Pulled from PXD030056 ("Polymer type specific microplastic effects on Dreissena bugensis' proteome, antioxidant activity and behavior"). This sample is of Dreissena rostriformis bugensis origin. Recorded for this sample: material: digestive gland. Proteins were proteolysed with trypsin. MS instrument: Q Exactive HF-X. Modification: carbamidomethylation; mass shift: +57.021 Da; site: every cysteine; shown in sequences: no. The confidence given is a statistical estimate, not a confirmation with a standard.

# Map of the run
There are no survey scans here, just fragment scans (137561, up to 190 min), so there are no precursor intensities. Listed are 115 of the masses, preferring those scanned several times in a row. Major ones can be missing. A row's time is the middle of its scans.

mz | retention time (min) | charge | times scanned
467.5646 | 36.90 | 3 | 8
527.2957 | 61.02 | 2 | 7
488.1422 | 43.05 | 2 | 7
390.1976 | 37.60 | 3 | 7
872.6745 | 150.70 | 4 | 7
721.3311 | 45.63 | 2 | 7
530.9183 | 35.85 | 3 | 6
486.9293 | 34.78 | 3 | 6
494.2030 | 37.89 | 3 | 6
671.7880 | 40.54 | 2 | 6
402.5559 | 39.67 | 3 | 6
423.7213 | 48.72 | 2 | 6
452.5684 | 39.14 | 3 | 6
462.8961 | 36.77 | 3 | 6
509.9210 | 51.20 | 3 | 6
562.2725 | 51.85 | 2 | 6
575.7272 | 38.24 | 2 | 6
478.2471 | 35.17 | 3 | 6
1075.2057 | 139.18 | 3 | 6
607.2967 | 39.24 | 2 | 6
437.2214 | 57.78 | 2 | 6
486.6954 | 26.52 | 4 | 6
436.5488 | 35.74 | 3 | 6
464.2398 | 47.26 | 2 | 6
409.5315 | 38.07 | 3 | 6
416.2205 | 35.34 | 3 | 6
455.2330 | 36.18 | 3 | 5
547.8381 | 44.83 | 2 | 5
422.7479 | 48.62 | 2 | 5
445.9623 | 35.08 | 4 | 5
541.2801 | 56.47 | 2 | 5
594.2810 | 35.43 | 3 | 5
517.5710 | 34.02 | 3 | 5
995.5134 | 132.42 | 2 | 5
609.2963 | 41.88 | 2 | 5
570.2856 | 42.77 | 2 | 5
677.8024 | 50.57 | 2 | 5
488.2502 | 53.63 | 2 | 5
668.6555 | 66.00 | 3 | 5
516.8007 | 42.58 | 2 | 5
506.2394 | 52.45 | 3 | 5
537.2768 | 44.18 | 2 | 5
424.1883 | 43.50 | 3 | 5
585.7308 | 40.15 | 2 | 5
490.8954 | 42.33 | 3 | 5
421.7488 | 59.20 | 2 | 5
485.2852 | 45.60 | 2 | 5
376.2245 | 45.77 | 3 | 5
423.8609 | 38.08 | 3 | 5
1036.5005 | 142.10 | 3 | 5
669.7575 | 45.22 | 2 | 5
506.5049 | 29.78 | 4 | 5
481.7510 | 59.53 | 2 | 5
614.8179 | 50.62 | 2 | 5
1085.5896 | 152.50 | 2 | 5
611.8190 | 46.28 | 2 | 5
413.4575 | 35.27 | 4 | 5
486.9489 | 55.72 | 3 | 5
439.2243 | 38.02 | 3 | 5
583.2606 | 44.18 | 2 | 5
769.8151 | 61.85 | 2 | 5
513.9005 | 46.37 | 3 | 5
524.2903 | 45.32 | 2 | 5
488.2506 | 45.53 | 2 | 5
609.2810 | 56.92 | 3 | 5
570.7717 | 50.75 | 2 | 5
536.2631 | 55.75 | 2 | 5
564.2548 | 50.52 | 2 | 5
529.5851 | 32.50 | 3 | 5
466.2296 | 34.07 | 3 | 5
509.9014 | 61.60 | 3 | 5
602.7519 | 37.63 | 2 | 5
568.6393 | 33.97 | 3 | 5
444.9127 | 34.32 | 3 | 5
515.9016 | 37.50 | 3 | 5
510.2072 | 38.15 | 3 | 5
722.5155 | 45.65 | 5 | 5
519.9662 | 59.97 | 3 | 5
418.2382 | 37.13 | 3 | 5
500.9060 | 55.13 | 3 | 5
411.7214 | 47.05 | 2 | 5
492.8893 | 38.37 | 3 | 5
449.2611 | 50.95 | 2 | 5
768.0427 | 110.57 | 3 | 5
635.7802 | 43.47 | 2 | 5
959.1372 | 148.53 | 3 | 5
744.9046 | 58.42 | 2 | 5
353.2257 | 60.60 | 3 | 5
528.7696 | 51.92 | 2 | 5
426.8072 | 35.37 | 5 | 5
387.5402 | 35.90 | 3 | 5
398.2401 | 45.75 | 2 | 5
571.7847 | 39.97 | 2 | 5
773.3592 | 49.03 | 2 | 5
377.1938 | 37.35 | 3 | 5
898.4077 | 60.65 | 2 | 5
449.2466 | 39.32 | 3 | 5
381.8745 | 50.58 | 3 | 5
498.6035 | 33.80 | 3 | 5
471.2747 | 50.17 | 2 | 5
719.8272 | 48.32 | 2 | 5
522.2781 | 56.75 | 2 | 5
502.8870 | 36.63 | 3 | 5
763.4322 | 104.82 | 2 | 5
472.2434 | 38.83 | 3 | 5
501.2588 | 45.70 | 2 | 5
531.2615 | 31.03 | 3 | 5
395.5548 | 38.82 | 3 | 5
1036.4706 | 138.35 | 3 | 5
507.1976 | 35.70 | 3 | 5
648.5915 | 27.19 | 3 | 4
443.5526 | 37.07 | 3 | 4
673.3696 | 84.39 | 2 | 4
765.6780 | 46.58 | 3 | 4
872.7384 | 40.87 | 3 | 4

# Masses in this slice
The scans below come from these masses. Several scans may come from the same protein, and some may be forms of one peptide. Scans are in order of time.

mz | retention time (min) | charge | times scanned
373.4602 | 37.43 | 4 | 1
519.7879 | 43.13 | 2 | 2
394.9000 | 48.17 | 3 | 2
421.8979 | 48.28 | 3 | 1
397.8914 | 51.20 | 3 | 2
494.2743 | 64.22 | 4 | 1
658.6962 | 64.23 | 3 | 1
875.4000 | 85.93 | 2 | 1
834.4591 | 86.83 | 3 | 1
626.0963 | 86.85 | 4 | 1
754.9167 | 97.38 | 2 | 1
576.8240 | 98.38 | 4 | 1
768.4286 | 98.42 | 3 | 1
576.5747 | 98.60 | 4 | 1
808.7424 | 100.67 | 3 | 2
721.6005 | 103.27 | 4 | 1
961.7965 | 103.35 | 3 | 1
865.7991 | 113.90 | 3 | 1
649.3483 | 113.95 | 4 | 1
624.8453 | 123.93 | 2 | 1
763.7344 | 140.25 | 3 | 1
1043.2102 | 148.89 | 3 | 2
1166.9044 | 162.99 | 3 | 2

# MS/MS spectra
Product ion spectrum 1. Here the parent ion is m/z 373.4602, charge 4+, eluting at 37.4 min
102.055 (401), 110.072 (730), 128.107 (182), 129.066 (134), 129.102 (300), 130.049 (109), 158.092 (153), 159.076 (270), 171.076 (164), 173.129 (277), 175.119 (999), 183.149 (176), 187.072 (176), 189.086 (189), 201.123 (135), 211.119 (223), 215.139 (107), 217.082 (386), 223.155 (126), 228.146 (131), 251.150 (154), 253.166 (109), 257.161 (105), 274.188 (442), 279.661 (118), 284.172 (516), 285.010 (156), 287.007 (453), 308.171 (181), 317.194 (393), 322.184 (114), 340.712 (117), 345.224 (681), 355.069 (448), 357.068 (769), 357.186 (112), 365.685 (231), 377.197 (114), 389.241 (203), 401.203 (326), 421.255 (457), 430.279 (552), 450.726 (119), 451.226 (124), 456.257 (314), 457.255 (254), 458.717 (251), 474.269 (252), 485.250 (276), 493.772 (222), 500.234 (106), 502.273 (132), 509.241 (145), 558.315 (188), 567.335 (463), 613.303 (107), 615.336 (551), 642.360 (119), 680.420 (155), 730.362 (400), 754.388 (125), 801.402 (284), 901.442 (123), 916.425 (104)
Call: AREQQTPLHIAAR
Estimated confidence: very high
Runners-up: none in contention
Matched peaks:
175.119,y1
110.072,immonium H
430.279,y4
284.172,y5^2+
567.335,y5
102.055,immonium E
317.194,y3
485.250,b4
457.255,a4
211.119,b2-NH3
389.241,y7^2+
680.420,y6
158.092,y1-NH3
228.146,b2
340.712,y6^2+
357.186,b3
613.303,b5

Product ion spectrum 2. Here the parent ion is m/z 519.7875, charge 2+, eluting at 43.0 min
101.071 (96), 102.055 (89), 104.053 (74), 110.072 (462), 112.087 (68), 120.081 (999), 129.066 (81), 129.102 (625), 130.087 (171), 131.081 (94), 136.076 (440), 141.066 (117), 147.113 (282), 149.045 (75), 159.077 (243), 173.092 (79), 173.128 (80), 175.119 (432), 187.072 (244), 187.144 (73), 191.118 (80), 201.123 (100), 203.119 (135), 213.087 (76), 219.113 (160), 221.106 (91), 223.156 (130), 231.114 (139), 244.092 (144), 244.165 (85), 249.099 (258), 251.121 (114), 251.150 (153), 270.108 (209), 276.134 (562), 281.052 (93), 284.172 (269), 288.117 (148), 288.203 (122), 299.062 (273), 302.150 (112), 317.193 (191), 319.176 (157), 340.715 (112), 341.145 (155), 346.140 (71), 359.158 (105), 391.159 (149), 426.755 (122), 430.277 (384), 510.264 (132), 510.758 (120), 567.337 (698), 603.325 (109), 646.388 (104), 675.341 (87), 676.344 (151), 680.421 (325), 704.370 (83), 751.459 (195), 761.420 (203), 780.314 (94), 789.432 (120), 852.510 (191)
Call: GETALHLAAR
Estimated confidence: very high
Runners-up: none in contention
Matched peaks:
567.337,y5
110.072,immonium H
175.119,y1
430.277,y4
680.421,y6
284.172,y5^2+
187.072,b2
159.077,a2
270.108,b3-H2O
751.459,y7
317.193,y3
852.510,y8
341.145,b4-H2O
288.117,b3
426.755,y8^2+
340.715,y6^2+
359.158,b4
102.055,immonium E
704.370,b7-H2O
112.087,immonium R-NH3

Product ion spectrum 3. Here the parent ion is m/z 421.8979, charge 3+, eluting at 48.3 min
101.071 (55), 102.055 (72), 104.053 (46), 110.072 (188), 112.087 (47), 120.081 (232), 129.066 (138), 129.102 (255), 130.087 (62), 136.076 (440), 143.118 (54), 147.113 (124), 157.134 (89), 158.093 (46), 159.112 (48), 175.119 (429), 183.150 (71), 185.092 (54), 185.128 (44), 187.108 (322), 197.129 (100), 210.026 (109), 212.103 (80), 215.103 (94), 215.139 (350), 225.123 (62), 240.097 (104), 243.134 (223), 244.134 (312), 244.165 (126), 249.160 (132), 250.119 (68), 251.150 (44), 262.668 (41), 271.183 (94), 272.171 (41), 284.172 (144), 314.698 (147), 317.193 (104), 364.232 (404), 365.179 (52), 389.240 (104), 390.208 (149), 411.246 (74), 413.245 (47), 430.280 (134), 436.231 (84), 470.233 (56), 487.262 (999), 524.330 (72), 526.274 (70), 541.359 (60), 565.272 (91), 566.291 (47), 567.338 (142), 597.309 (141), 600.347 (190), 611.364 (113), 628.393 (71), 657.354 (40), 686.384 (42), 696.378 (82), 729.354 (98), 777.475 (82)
Relative to scan 1, this peptide measures about 227.14 Da lighter. Shared peaks include scan 1's y1, y3, y4, y5, y5^2+ and y7^2+.
Call: EQQTPLHIAAR
Estimated confidence: very high
Runners-up: none in contention
Matched peaks:
175.119,y1
110.072,immonium H
284.172,y5^2+
567.338,y5
430.280,y4
240.097,b2-H2O
317.193,y3
389.240,y7^2+
777.475,y7
102.055,a1
101.071,immonium Q
112.087,immonium R-NH3
158.093,y1-NH3

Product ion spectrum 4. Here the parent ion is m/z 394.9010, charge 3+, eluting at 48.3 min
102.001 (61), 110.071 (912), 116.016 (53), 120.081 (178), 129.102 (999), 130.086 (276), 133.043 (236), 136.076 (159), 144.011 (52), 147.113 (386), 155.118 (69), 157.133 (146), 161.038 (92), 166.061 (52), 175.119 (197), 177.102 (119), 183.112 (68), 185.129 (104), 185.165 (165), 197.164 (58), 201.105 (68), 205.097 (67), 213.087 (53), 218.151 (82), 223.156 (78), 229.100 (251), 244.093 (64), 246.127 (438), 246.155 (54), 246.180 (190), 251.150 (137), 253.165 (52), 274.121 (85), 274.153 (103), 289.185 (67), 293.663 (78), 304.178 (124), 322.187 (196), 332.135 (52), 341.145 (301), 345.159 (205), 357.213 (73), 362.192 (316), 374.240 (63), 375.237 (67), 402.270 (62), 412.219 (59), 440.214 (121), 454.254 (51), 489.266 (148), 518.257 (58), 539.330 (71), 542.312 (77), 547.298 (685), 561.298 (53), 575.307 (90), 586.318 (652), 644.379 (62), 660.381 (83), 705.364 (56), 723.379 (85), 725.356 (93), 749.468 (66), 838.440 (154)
Call: KGFTPLHIAAK
Estimated confidence: high
Runners-up: none in contention
Matched peaks:
129.102,y1-H2O
110.071,immonium H
147.113,y1
130.086,y1-NH3
322.187,int HIA
120.081,immonium F
218.151,y2
539.330,y5
375.237,y7^2+
289.185,y3
749.468,y7
644.379,b6
402.270,y4
Another precursor seems to contribute: CLAIHPDQVK (3+), giving y2 246.180, b2 274.121, b3 345.159, y3 374.240, y4 489.266, y5 586.318, y6 723.379

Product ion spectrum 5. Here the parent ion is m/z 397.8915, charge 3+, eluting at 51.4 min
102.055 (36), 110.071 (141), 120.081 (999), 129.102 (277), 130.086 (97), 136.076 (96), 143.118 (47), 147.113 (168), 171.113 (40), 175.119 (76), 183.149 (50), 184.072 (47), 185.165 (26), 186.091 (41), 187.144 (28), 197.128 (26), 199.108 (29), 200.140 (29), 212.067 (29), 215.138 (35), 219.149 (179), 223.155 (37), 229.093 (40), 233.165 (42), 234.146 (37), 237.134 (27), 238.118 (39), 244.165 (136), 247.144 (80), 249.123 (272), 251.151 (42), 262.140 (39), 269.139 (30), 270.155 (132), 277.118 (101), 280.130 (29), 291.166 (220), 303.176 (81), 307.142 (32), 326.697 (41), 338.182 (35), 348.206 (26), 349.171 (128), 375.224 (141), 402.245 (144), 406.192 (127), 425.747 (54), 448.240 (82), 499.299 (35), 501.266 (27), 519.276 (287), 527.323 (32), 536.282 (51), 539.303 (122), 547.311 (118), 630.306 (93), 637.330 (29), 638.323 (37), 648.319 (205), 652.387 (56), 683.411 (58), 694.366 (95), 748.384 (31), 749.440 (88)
Call: NNITPLHVAGR
Estimated confidence: very high
Runners-up: none in contention
Matched peaks:
402.245,y4
375.224,y7^2+
110.071,immonium H
270.155,y5^2+
539.303,y5
749.440,y7
303.176,y3
175.119,y1
652.387,y6
425.747,y8^2+
326.697,y6^2+
229.093,b2
212.067,b2-NH3

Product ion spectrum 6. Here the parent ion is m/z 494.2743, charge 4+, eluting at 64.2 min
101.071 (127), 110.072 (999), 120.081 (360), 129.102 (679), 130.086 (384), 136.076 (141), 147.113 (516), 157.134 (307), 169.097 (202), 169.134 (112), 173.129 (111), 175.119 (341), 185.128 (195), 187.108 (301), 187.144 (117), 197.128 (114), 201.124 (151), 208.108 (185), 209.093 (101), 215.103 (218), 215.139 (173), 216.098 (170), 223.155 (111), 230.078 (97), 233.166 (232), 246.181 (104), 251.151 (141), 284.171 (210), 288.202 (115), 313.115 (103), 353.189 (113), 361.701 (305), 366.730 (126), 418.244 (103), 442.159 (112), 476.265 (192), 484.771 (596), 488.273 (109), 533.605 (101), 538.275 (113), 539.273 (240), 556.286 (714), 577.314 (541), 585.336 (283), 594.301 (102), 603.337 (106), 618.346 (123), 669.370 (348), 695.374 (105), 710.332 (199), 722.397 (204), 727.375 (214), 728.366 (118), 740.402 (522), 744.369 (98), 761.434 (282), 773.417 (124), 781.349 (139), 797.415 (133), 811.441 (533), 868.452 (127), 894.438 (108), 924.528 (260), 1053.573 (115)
Call: KGNTALHIASLAGHEDIVK
Estimated confidence: very high
Runners-up: none in contention
Matched peaks:
110.072,immonium H
129.102,y1-H2O
740.402,y6
147.113,y1
130.086,y1-NH3
361.701,b7^2+
585.336,b6
539.273,b16^3+
722.397,b7
169.097,b2-NH3
797.415,y7
868.452,y8
353.189,b7-NH3^2+
488.273,b10-H2O^2+
603.337,y5
695.374,y13^2+
246.181,y2
418.244,b8^2+

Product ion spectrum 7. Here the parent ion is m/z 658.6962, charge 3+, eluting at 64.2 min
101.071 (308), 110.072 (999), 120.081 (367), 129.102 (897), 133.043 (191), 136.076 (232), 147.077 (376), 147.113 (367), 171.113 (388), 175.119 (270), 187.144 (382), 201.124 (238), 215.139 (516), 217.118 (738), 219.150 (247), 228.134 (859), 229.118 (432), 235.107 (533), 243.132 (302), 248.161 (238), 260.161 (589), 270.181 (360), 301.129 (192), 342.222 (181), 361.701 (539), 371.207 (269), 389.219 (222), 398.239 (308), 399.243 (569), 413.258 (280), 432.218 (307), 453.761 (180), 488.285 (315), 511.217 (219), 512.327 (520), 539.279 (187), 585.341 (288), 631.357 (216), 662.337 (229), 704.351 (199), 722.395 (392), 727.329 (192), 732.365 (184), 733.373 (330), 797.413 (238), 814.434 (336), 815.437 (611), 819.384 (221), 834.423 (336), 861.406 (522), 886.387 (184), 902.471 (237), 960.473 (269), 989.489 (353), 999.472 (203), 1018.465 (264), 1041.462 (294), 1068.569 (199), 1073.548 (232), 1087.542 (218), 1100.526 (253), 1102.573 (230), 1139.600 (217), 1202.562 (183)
Same neutral mass as scan 6, at another charge and at about the same time. Shared peaks include that scan's b6, b7, b7^2+, y1 and y7.
Call: KGNTALHIASLAGHEDIVK
Estimated confidence: high
Runners-up: none in contention
Matched peaks:
110.072,immonium H
129.102,y1-H2O
361.701,b7^2+
722.395,b7
147.113,y1
585.341,b6
797.413,y7
1139.600,y11
1068.569,y10
453.761,b9^2+

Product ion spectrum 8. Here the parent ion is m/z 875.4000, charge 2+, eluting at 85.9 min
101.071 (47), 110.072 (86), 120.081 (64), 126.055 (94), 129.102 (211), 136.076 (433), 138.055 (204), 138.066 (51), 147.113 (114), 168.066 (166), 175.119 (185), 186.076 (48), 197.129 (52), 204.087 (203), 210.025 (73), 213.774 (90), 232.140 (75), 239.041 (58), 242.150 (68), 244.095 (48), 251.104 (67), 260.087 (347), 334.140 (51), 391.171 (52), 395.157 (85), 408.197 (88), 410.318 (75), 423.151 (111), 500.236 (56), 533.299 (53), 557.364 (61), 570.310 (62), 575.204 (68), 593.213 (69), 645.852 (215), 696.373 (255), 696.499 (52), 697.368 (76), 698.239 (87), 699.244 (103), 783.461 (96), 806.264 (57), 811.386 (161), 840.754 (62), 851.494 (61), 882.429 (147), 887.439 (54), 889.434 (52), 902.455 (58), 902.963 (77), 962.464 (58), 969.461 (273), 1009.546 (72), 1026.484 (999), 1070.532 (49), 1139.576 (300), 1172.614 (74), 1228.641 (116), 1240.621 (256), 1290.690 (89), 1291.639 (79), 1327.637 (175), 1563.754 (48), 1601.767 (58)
Call: SGDYSTLGSSDFSTLGR
Estimated confidence: very high
Runners-up: none in contention
Matched peaks:
1026.484,y10
136.076,immonium Y
260.087,b3
1139.576,y11
969.461,y9
1240.621,y12
175.119,y1
1327.637,y13
882.429,y8
423.151,b4
395.157,a4
232.140,y2
593.213,b6-H2O
251.104,int YS
120.081,immonium F
533.299,y5

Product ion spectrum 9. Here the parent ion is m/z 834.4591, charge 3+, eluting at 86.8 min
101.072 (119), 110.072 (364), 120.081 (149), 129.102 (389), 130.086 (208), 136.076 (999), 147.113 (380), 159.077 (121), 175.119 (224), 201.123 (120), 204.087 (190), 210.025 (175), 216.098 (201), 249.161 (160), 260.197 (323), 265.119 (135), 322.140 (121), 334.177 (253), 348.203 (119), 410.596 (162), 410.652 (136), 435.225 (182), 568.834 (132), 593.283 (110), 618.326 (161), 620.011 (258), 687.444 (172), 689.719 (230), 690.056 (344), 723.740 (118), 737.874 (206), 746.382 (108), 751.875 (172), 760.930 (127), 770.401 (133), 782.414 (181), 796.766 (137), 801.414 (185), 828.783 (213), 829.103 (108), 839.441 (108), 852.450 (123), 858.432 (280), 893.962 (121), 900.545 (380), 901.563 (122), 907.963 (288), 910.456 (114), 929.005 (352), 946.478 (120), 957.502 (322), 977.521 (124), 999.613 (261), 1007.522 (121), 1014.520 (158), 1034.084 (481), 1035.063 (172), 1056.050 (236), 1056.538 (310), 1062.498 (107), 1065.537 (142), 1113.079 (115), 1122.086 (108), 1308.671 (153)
Call: LGYTPLHQAAQQGHVNVVNTLLK
Estimated confidence: very high
Runners-up: none in contention
Matched peaks:
136.076,immonium Y
1034.084,y19^2+
129.102,y1-H2O
147.113,y1
900.545,y8
110.072,immonium H
929.005,y17^2+
260.197,y2
957.502,b18^2+
1056.538,b20-NH3^2+
907.963,b17^2+
858.432,b16^2+
999.613,y9
334.177,b3
1056.050,b20-H2O^2+
828.783,prec-NH3^3+
130.086,y1-NH3
216.098,int NT
801.414,b15^2+
435.225,b4
782.414,b7
751.875,b14^2+
687.444,y6
1014.520,b19^2+
1308.671,b12
796.766,y22^3+
265.119,int YT
568.834,y10^2+
760.930,y14^2+
322.140,int GYT
101.072,immonium Q
348.203,int PLH
1113.079,b21-NH3^2+

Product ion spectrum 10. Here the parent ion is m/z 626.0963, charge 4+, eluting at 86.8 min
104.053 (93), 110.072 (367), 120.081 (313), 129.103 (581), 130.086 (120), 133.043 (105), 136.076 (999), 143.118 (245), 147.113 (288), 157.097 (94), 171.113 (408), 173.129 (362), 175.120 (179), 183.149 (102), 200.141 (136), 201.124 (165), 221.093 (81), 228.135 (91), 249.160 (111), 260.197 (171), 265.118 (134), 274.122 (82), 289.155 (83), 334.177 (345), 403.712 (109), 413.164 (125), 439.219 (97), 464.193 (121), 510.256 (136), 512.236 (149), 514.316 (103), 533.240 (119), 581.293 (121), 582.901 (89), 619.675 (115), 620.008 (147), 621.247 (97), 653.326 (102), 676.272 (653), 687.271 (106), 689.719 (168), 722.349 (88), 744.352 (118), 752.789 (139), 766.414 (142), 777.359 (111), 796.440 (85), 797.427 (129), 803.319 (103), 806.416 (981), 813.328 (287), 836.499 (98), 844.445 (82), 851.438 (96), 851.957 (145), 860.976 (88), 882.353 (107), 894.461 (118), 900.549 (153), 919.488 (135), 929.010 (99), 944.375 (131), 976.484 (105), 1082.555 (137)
The same neutral mass as scan 9, in a different charge state and at about the same time. Shared peaks include that scan's b3, y1, y2, y8 and y17^2+.
Call: LGYTPLHQAAQQGHVNVVNTLLK
Estimated confidence: high
Runners-up: none in contention
Matched peaks:
136.076,immonium Y
129.103,y1-H2O
171.113,b2
110.072,immonium H
334.177,b3
147.113,y1
143.118,a2
260.197,y2
689.719,y19^3+
900.549,y8
620.008,y17^3+ M+1
130.086,y1-NH3
619.675,y17^3+
929.010,y17^2+
Another precursor seems to contribute: LGTTMDQWMHPDRCE (3+), giving y3 464.193, y5 676.272, y6 813.328, y7 944.375

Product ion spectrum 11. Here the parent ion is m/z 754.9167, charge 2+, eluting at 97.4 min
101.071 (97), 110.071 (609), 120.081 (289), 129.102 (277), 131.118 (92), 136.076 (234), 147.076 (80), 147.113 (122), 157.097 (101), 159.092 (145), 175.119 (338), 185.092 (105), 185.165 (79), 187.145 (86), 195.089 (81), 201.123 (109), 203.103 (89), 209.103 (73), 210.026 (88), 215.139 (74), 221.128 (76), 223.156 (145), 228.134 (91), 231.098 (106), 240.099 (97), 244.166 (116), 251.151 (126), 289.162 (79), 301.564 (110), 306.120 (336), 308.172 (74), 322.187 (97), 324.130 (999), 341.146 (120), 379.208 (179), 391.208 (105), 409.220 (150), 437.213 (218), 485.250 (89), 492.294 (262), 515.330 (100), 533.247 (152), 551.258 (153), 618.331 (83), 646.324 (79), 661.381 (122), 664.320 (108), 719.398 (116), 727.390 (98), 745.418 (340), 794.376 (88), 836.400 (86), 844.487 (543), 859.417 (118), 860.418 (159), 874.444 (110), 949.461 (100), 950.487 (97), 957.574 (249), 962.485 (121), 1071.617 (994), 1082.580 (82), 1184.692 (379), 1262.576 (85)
Call: EGHINIVTELINR picked at isotope +1
Estimated confidence: very high
Runners-up: none in contention
Matched peaks:
324.130,b3
1071.617,y9
110.071,immonium H
844.487,y7
1184.692,y10
745.418,y6
175.119,y1
306.120,b3-H2O
957.574,y8
437.213,b4
551.258,b5
533.247,b5-H2O
409.220,a4
223.156,int HI-CO
251.151,int HI
661.381,y11^2+
201.123,int VT
231.098,int TE
515.330,y4
228.134,int IN
203.103,int TE-CO
195.089,int GH
289.162,y2
646.324,b6-H2O
308.172,int GHI

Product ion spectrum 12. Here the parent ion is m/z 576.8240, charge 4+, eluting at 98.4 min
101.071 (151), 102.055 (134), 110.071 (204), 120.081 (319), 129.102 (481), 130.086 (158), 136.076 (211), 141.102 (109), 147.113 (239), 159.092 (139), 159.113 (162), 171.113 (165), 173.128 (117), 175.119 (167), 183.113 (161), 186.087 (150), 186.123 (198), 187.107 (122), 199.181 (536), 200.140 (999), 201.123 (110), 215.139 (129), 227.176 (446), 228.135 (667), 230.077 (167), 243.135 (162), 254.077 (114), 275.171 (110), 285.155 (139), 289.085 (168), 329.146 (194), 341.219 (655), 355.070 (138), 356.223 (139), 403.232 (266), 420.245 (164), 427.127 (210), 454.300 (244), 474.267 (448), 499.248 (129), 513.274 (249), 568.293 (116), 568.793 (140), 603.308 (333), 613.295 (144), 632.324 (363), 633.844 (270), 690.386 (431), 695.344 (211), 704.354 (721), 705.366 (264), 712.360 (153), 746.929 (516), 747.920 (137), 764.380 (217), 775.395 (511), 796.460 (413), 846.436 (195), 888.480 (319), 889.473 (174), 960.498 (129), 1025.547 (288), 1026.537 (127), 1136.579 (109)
Call: LGNVDNVVLLLQHGAKPDATTK picked at isotope +1
Estimated confidence: very high
Runners-up: none in contention
Matched peaks:
746.929,y14^2+
129.102,y1-H2O
690.386,y13^2+
796.460,y15^2+
632.324,y6
888.480,y9
1025.547,y10
633.844,y12^2+
513.274,y10^2+
147.113,y1
695.344,b7-NH3
110.071,immonium H
329.146,int NVD
171.113,b2
420.245,y4
130.086,y1-NH3
712.360,b7
101.071,immonium Q
613.295,b6
568.793,y11-NH3^2+
285.155,b3
499.248,b5
568.293,y11-H2O^2+
1136.579,y11-NH3

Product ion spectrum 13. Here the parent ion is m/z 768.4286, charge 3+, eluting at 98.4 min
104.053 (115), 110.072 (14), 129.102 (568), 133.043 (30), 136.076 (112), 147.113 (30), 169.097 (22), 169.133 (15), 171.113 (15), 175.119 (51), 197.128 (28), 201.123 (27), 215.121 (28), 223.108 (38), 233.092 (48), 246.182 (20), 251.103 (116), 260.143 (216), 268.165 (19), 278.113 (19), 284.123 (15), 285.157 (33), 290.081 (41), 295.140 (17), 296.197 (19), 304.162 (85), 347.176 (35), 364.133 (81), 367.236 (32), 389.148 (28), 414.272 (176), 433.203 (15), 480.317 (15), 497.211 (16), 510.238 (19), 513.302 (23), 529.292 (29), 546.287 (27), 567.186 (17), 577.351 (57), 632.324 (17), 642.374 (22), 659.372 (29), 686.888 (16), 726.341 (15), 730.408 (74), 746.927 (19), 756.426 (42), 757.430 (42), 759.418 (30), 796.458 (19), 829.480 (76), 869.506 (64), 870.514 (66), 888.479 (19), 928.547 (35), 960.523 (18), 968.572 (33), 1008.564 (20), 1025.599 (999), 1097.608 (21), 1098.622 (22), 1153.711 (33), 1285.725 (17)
Call: LGNVDNVVLLLQHGAKPDATTK
Estimated confidence: high
Runners-up: none in contention
Matched peaks:
129.102,y1-H2O
285.157,b3
147.113,y1
888.479,y9
746.927,y14^2+
796.458,y15^2+
960.523,y18^2+
632.324,y6
171.113,b2
110.072,immonium H
Another precursor seems to contribute: GGYCEVINLDPAVK (2+), giving y2 246.182, b3 278.113, y4 414.272, b5 567.186, y7 756.426, y8 869.506, y9 968.572

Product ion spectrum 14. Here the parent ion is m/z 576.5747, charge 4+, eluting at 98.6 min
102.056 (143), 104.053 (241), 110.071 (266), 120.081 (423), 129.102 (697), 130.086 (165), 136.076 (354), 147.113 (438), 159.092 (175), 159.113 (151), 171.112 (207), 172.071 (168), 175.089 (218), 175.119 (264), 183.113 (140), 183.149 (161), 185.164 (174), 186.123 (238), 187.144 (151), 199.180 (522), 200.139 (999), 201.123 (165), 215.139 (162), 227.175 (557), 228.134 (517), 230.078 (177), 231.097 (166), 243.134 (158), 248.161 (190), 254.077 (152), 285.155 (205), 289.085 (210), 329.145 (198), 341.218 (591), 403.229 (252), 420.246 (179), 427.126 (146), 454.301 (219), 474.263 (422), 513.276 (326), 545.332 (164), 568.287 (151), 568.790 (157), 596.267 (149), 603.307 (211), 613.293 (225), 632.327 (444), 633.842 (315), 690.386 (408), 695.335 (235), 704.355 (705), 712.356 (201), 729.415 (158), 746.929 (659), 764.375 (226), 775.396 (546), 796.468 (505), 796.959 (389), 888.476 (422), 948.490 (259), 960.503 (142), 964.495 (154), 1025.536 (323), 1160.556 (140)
Same neutral mass as scan 13, in a different charge state and at about the same time. Recurring here: that scan's b2, b3, y1, y6, y9, y14^2+ and y15^2+.
Call: LGNVDNVVLLLQHGAKPDATTK
Estimated confidence: very high
Runners-up: none in contention
Matched peaks:
129.102,y1-H2O
746.929,y14^2+
796.468,y15^2+
632.327,y6
147.113,y1
888.476,y9
690.386,y13^2+
513.276,y10^2+
1025.536,y10
633.842,y12^2+
110.071,immonium H
695.335,b7-NH3
613.293,b6
171.112,b2
285.155,b3
712.356,b7
329.145,int NVD
248.161,y2
420.246,y4
130.086,y1-NH3
568.790,y11-NH3^2+
568.287,y11-H2O^2+
596.267,b6-NH3

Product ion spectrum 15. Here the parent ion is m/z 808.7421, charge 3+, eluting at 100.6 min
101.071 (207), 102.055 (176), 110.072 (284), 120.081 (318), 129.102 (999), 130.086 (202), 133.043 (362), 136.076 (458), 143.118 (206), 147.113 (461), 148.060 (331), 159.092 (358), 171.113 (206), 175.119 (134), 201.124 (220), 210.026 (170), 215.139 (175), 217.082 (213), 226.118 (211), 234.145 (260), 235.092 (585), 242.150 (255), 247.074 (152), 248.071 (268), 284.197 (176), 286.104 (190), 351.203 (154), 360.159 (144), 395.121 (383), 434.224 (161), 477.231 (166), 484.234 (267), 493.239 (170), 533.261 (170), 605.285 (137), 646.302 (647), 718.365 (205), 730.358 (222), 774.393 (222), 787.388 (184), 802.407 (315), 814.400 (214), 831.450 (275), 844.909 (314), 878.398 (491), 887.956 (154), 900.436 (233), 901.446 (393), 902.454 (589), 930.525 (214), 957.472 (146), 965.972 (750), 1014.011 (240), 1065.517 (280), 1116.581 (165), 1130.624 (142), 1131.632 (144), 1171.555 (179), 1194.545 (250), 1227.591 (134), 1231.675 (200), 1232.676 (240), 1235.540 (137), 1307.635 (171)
Call: KNQMDIATTLLEYGAKPDAESK picked at isotope +1
Estimated confidence: high
Runners-up: none in contention
Matched peaks:
129.102,y1-H2O
646.302,y6
902.454,b8
147.113,y1
136.076,immonium Y
802.407,prec-H2O^3+
1065.517,y10
484.234,b4-H2O
234.145,y2
1194.545,y11
774.393,y7
730.358,b6
226.118,b2-NH3
101.071,immonium Q
130.086,y1-NH3
102.055,immonium E
1307.635,y12
493.239,b9-H2O^2+
533.261,y10^2+
1116.581,b10
434.224,y4
360.159,int MDI

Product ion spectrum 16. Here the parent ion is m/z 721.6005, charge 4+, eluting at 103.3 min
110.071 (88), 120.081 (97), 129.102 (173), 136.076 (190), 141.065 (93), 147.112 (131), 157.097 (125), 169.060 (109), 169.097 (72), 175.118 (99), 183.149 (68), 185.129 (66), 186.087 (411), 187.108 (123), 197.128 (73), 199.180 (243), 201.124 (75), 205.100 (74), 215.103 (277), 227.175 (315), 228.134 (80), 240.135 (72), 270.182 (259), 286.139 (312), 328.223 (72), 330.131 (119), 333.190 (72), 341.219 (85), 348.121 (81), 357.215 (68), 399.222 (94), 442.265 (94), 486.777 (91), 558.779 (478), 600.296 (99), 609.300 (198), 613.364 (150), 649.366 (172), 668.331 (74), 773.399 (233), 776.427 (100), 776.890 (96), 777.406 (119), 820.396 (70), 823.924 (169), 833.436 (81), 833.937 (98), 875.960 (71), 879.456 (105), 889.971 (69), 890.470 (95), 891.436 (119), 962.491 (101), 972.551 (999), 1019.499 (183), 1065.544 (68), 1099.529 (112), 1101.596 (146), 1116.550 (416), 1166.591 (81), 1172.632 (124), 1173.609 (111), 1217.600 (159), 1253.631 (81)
Call: ANVDDVTMDYLTPLHVAAHCGNVATAK
Estimated confidence: high
Runners-up: none in contention
Matched peaks:
186.087,b2
773.399,y15^2+
136.076,immonium Y
129.102,y1-H2O
823.924,y16^2+
147.112,y1
187.108,y4-NH3^2+
330.131,int VDD
1099.529,y11
169.060,b2-NH3
110.071,immonium H
348.121,int TMD
201.124,y2-NH3
668.331,y13^2+
820.396,y8
Another precursor seems to contribute: GVLAEPVYPEIVR (2+), giving b2 157.097, y1 175.118, b3 270.182, b4 341.219, y5 613.364, y6 776.427, y8 972.551, y9 1101.596, y10 1172.632

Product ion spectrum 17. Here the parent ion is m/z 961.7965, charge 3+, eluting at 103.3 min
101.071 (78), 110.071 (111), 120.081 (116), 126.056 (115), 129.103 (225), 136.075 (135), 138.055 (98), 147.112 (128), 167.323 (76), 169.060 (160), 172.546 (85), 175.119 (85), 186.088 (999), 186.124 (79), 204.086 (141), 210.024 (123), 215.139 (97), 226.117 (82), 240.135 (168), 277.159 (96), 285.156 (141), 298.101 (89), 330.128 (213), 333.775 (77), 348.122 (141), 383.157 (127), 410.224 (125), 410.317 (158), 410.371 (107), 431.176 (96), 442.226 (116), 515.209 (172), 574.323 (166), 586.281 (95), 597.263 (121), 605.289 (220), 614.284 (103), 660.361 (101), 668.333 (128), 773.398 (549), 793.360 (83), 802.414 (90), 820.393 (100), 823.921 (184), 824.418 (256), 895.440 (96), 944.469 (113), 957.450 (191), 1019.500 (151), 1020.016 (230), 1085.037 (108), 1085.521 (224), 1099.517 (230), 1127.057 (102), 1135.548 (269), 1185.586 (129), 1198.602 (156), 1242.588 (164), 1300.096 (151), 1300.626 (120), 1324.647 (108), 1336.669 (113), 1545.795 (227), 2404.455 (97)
The same neutral mass as scan 16, at another charge and at about the same time. Recurring here: that scan's b2, y1, y8, y11, y13^2+, y15^2+ and y16^2+.
Call: ANVDDVTMDYLTPLHVAAHCGNVATAK
Estimated confidence: very high
Runners-up: none in contention
Matched peaks:
186.088,b2
773.398,y15^2+
1135.548,y21^2+
824.418,y16^2+ M+1
1099.517,y11
1545.795,y15
129.103,y1-H2O
330.128,int VDD
957.450,y9
823.921,y16^2+
515.209,b5
1242.588,y23^2+
169.060,b2-NH3
1198.602,y12
1300.096,y24^2+
1019.500,y19^2+
285.156,b3
348.122,int TMD
136.075,immonium Y
147.112,y1
668.333,y13^2+
383.157,b4-NH3
597.263,b6-NH3
110.071,immonium H
1085.037,y20^2+
614.284,b6
1127.057,y21-NH3^2+
660.361,y7
820.393,y8
215.139,int LT
431.176,int DDVT
586.281,a6

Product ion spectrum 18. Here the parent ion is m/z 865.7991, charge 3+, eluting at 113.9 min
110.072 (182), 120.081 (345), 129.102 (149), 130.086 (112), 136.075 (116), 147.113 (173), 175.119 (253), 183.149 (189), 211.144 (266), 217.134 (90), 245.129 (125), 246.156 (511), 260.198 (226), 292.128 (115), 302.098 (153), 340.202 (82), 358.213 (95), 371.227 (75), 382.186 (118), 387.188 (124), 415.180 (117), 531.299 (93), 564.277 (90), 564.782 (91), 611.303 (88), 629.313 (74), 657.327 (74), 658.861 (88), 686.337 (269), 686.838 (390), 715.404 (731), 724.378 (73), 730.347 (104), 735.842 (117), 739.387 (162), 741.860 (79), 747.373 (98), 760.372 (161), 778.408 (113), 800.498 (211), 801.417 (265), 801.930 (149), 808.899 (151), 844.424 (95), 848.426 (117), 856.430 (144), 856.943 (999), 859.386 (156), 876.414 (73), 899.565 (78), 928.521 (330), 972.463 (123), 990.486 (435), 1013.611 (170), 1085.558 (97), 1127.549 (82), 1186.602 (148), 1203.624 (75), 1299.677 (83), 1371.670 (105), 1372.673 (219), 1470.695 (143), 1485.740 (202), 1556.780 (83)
Call: SGFTPLHIASHYGNVNVGTLLIQR picked at isotope +1
Estimated confidence: high
Runners-up: none in contention
Matched peaks:
120.081,immonium F
175.119,y1
800.498,y7
110.072,immonium H
1013.611,y9
136.075,immonium Y
292.128,b3
741.860,b14^2+
899.565,y8
371.227,int VGTL

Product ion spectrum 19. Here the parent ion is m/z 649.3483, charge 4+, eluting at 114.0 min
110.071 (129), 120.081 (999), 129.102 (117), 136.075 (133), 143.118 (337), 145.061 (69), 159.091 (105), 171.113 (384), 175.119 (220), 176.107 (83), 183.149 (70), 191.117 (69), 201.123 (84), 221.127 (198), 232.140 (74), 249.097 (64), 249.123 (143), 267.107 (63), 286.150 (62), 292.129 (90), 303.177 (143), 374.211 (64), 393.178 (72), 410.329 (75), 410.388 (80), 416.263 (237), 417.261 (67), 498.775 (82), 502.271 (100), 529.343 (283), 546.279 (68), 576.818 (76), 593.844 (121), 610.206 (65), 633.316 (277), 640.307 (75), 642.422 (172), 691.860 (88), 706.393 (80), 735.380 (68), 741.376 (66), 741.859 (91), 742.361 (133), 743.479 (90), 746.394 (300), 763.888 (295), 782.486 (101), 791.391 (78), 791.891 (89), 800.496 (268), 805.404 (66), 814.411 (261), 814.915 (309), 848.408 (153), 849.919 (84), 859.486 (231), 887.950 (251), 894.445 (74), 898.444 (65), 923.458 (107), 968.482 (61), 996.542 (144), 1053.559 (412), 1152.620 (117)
Call: SGFTPLHIASHYGNVNVGTLLIQR
Estimated confidence: very high
Runners-up: none in contention
Matched peaks:
120.081,immonium F
529.343,y4
800.496,y7
416.263,y3
175.119,y1
642.422,y5
848.408,b16^2+
996.542,y18^2+
303.177,y2
742.361,b14^2+ M+1
136.075,immonium Y
110.071,immonium H
782.486,y7-H2O
741.859,b14^2+
743.479,y6
292.129,b3
791.891,b15^2+ M+1
791.391,b15^2+
393.178,b4
145.061,b2
286.150,y2-NH3
968.482,b19-NH3^2+
Another precursor seems to contribute: VAFTGSTEVGHLIMQAAGR (3+), giving b2 171.113, y2 232.140, y5 502.271, y6 633.316, y7 746.394, y8 859.486, y10 1053.559

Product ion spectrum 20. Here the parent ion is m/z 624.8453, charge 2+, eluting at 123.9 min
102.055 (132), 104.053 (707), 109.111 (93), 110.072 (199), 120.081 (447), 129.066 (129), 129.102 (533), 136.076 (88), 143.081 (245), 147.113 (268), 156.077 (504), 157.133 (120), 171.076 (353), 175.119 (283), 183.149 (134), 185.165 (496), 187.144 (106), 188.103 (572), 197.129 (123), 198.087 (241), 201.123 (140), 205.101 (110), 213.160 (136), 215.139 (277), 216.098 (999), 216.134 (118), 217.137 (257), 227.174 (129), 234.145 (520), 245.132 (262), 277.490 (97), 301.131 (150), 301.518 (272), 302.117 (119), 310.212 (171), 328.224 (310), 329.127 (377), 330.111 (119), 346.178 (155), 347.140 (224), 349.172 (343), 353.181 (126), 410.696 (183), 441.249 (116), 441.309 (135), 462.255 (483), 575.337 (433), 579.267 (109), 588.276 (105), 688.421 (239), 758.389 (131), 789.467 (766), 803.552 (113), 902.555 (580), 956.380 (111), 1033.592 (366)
Call: NTMITLLLDSK
Estimated confidence: very high
Runners-up: none in contention
Matched peaks:
216.098,b2
789.467,y7
104.053,immonium M
902.555,y8
188.103,a2
129.102,y1-H2O
234.145,y2
462.255,y4
575.337,y5
329.127,b3-H2O
1033.592,y9
349.172,y3
328.224,int ITL
215.139,int IT
147.113,y1
245.132,int MI
217.137,int MI-CO
198.087,b2-H2O
688.421,y6
347.140,b3
310.212,int ITL-H2O
346.178,int TMI
441.309,int ITLL
227.174,int LL
197.129,int IT-H2O
330.111,b3-NH3
216.134,y2-H2O
187.144,int IT-CO

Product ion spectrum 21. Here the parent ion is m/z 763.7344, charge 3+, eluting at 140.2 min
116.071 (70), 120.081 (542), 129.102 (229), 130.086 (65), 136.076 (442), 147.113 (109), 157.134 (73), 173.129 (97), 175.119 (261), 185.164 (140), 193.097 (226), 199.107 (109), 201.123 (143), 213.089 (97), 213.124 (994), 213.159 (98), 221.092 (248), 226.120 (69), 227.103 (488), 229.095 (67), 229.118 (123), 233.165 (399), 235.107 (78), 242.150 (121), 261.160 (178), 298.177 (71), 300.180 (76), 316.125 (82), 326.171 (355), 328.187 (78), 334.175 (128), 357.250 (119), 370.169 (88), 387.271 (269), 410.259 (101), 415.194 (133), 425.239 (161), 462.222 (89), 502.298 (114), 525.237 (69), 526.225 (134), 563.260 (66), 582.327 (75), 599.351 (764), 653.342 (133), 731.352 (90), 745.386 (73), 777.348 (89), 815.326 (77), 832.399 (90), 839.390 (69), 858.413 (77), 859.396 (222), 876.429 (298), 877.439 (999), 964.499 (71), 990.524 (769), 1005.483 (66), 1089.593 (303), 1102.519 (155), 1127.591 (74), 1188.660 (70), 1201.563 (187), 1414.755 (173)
Call: unassigned

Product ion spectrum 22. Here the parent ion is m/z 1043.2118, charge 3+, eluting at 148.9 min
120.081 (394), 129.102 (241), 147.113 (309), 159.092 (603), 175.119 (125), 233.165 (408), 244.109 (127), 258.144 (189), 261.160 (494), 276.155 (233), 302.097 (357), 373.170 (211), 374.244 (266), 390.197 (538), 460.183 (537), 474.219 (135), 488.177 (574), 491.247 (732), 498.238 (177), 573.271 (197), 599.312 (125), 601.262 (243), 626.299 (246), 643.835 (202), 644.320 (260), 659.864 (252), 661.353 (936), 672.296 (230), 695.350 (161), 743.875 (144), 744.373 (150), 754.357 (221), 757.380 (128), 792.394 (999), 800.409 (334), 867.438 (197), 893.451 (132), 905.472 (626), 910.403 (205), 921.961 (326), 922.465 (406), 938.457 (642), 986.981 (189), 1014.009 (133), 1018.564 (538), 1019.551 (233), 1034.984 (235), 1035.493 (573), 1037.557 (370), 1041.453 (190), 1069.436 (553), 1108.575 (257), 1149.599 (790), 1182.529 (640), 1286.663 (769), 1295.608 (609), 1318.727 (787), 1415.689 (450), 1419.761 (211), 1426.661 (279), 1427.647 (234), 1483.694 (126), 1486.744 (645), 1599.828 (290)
Call: FLLANGASQSLSTVDGFTPLAVALQQGHER
Estimated confidence: high
Runners-up: none in contention
Matched peaks:
1318.727,y12
1486.744,b15-H2O
261.160,b2
233.165,a2
120.081,immonium F
1037.557,y9
374.244,b3
1108.575,y10
659.864,y12^2+
626.299,y5
1019.551,y9-H2O
754.357,y6
1419.761,y13
373.170,int TVDG
867.438,y7
498.238,y4
757.380,b8-NH3
599.312,b6-NH3
175.119,y1
Another precursor seems to contribute: DEGWLAEHMLIMGLTNEK (2+), giving y1 147.113, y2 276.155, b3 302.097, y3 390.197, b4 488.177, y4 491.247, b5 601.262, y6 661.353, b6 672.296, y7 792.394, y8 905.472, y9 1018.564, b9 1069.436, y10 1149.599, b10 1182.529, y11 1286.663, b11 1295.608, y14 1599.828

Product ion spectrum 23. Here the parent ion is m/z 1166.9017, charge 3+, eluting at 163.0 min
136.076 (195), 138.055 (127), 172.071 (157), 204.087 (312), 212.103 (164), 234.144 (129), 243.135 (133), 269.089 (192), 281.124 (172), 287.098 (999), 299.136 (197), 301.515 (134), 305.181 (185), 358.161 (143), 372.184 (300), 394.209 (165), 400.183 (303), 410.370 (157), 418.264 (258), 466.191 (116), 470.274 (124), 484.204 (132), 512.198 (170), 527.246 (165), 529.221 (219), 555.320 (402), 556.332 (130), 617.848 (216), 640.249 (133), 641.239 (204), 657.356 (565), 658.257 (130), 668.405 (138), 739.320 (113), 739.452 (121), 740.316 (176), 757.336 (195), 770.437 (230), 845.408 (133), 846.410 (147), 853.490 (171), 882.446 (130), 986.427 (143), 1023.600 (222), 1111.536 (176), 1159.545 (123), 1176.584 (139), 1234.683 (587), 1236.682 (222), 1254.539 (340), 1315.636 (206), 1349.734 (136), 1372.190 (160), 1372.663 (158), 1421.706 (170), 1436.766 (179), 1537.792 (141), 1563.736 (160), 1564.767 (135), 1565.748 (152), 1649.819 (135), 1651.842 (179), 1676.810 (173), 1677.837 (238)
Call: DGNLEEVLDYLNGSTDINTSNPNGLNALHLASK
Estimated confidence: high
Runners-up: none in contention
Matched peaks:
287.098,b3
1234.683,y12
555.320,y5
400.183,b4
372.184,a4
418.264,y4
1023.600,y10
529.221,b5
617.848,y12^2+
641.239,b6-NH3
299.136,int SNP
757.336,b7
136.076,immonium Y
269.089,b3-H2O
305.181,y3
740.316,b7-NH3
1676.810,b32^2+
281.124,int SNP-H2O
853.490,y8
512.198,b5-NH3
212.103,int NP
172.071,int GN
358.161,int EEV
668.405,y6
640.249,b6-H2O
243.135,int LE
658.257,b6
234.144,y2
739.452,y7
739.320,b7-H2O

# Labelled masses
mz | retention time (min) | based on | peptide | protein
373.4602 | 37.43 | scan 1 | AREQQTPLHIAAR | Ankyrin (A0A9D4RKC4)
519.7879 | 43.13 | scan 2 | GETALHLAAR | Ankyrin (A0A9D4RKC4)
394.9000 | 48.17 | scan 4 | KGFTPLHIAAK | Ankyrin (A0A9D4RKC4)
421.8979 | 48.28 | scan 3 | EQQTPLHIAAR | Ankyrin (A0A9D4RKC4)
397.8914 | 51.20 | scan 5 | NNITPLHVAGR | Ankyrin (A0A9D4RKC4)
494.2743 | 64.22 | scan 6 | KGNTALHIASLAGHEDIVK | Ankyrin (A0A9D4RKC4)
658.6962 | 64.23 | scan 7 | KGNTALHIASLAGHEDIVK | Ankyrin (A0A9D4RKC4)
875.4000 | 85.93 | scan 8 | SGDYSTLGSSDFSTLGR | Ankyrin (A0A9D4RKC4)
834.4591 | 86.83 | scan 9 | LGYTPLHQAAQQGHVNVVNTLLK | Ankyrin (A0A9D4RKC4)
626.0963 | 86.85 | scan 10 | LGYTPLHQAAQQGHVNVVNTLLK | Ankyrin (A0A9D4RKC4)
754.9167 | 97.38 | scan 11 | EGHINIVTELINR picked at isotope +1 | Ankyrin (A0A9D4RKC4)
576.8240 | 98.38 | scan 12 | LGNVDNVVLLLQHGAKPDATTK picked at isotope +1 | Ankyrin (A0A9D4RKC4)
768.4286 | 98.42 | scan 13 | LGNVDNVVLLLQHGAKPDATTK | Ankyrin (A0A9D4RKC4)
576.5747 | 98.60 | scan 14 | LGNVDNVVLLLQHGAKPDATTK | Ankyrin (A0A9D4RKC4)
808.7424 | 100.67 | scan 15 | KNQMDIATTLLEYGAKPDAESK picked at isotope +1 | Ankyrin (A0A9D4RKC4)
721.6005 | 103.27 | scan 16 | ANVDDVTMDYLTPLHVAAHCGNVATAK | Ankyrin (A0A9D4RKC4)
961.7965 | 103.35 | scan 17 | ANVDDVTMDYLTPLHVAAHCGNVATAK | Ankyrin (A0A9D4RKC4)
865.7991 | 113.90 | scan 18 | SGFTPLHIASHYGNVNVGTLLIQR picked at isotope +1 | Ankyrin (A0A9D4RKC4)
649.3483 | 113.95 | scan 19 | SGFTPLHIASHYGNVNVGTLLIQR | Ankyrin (A0A9D4RKC4)
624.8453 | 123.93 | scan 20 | NTMITLLLDSK | Ankyrin (A0A9D4RKC4)
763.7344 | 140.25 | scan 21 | unlabelled | -
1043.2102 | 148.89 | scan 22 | FLLANGASQSLSTVDGFTPLAVALQQGHER | Ankyrin (A0A9D4RKC4)
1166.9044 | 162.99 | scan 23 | DGNLEEVLDYLNGSTDINTSNPNGLNALHLASK | Ankyrin (A0A9D4RKC4)

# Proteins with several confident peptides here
- Scans 1, 2, 3, 4, 5, 6, 7, 8, 9, 10, 11, 12, 13, 14, 15, 16, 17, 18, 19, 20, 22 and 23: 16 peptides of Ankyrin (DPMN_032706, A0A9D4RKC4, Dreissena polymorpha). These scans cover residues 26-71, 81-99, 133-162, 210-233, 243-253, 257-267, 334-360, 442-451, 472-506, 540-550, 617-638, 748-770 and 947-963 of its 1138 residues.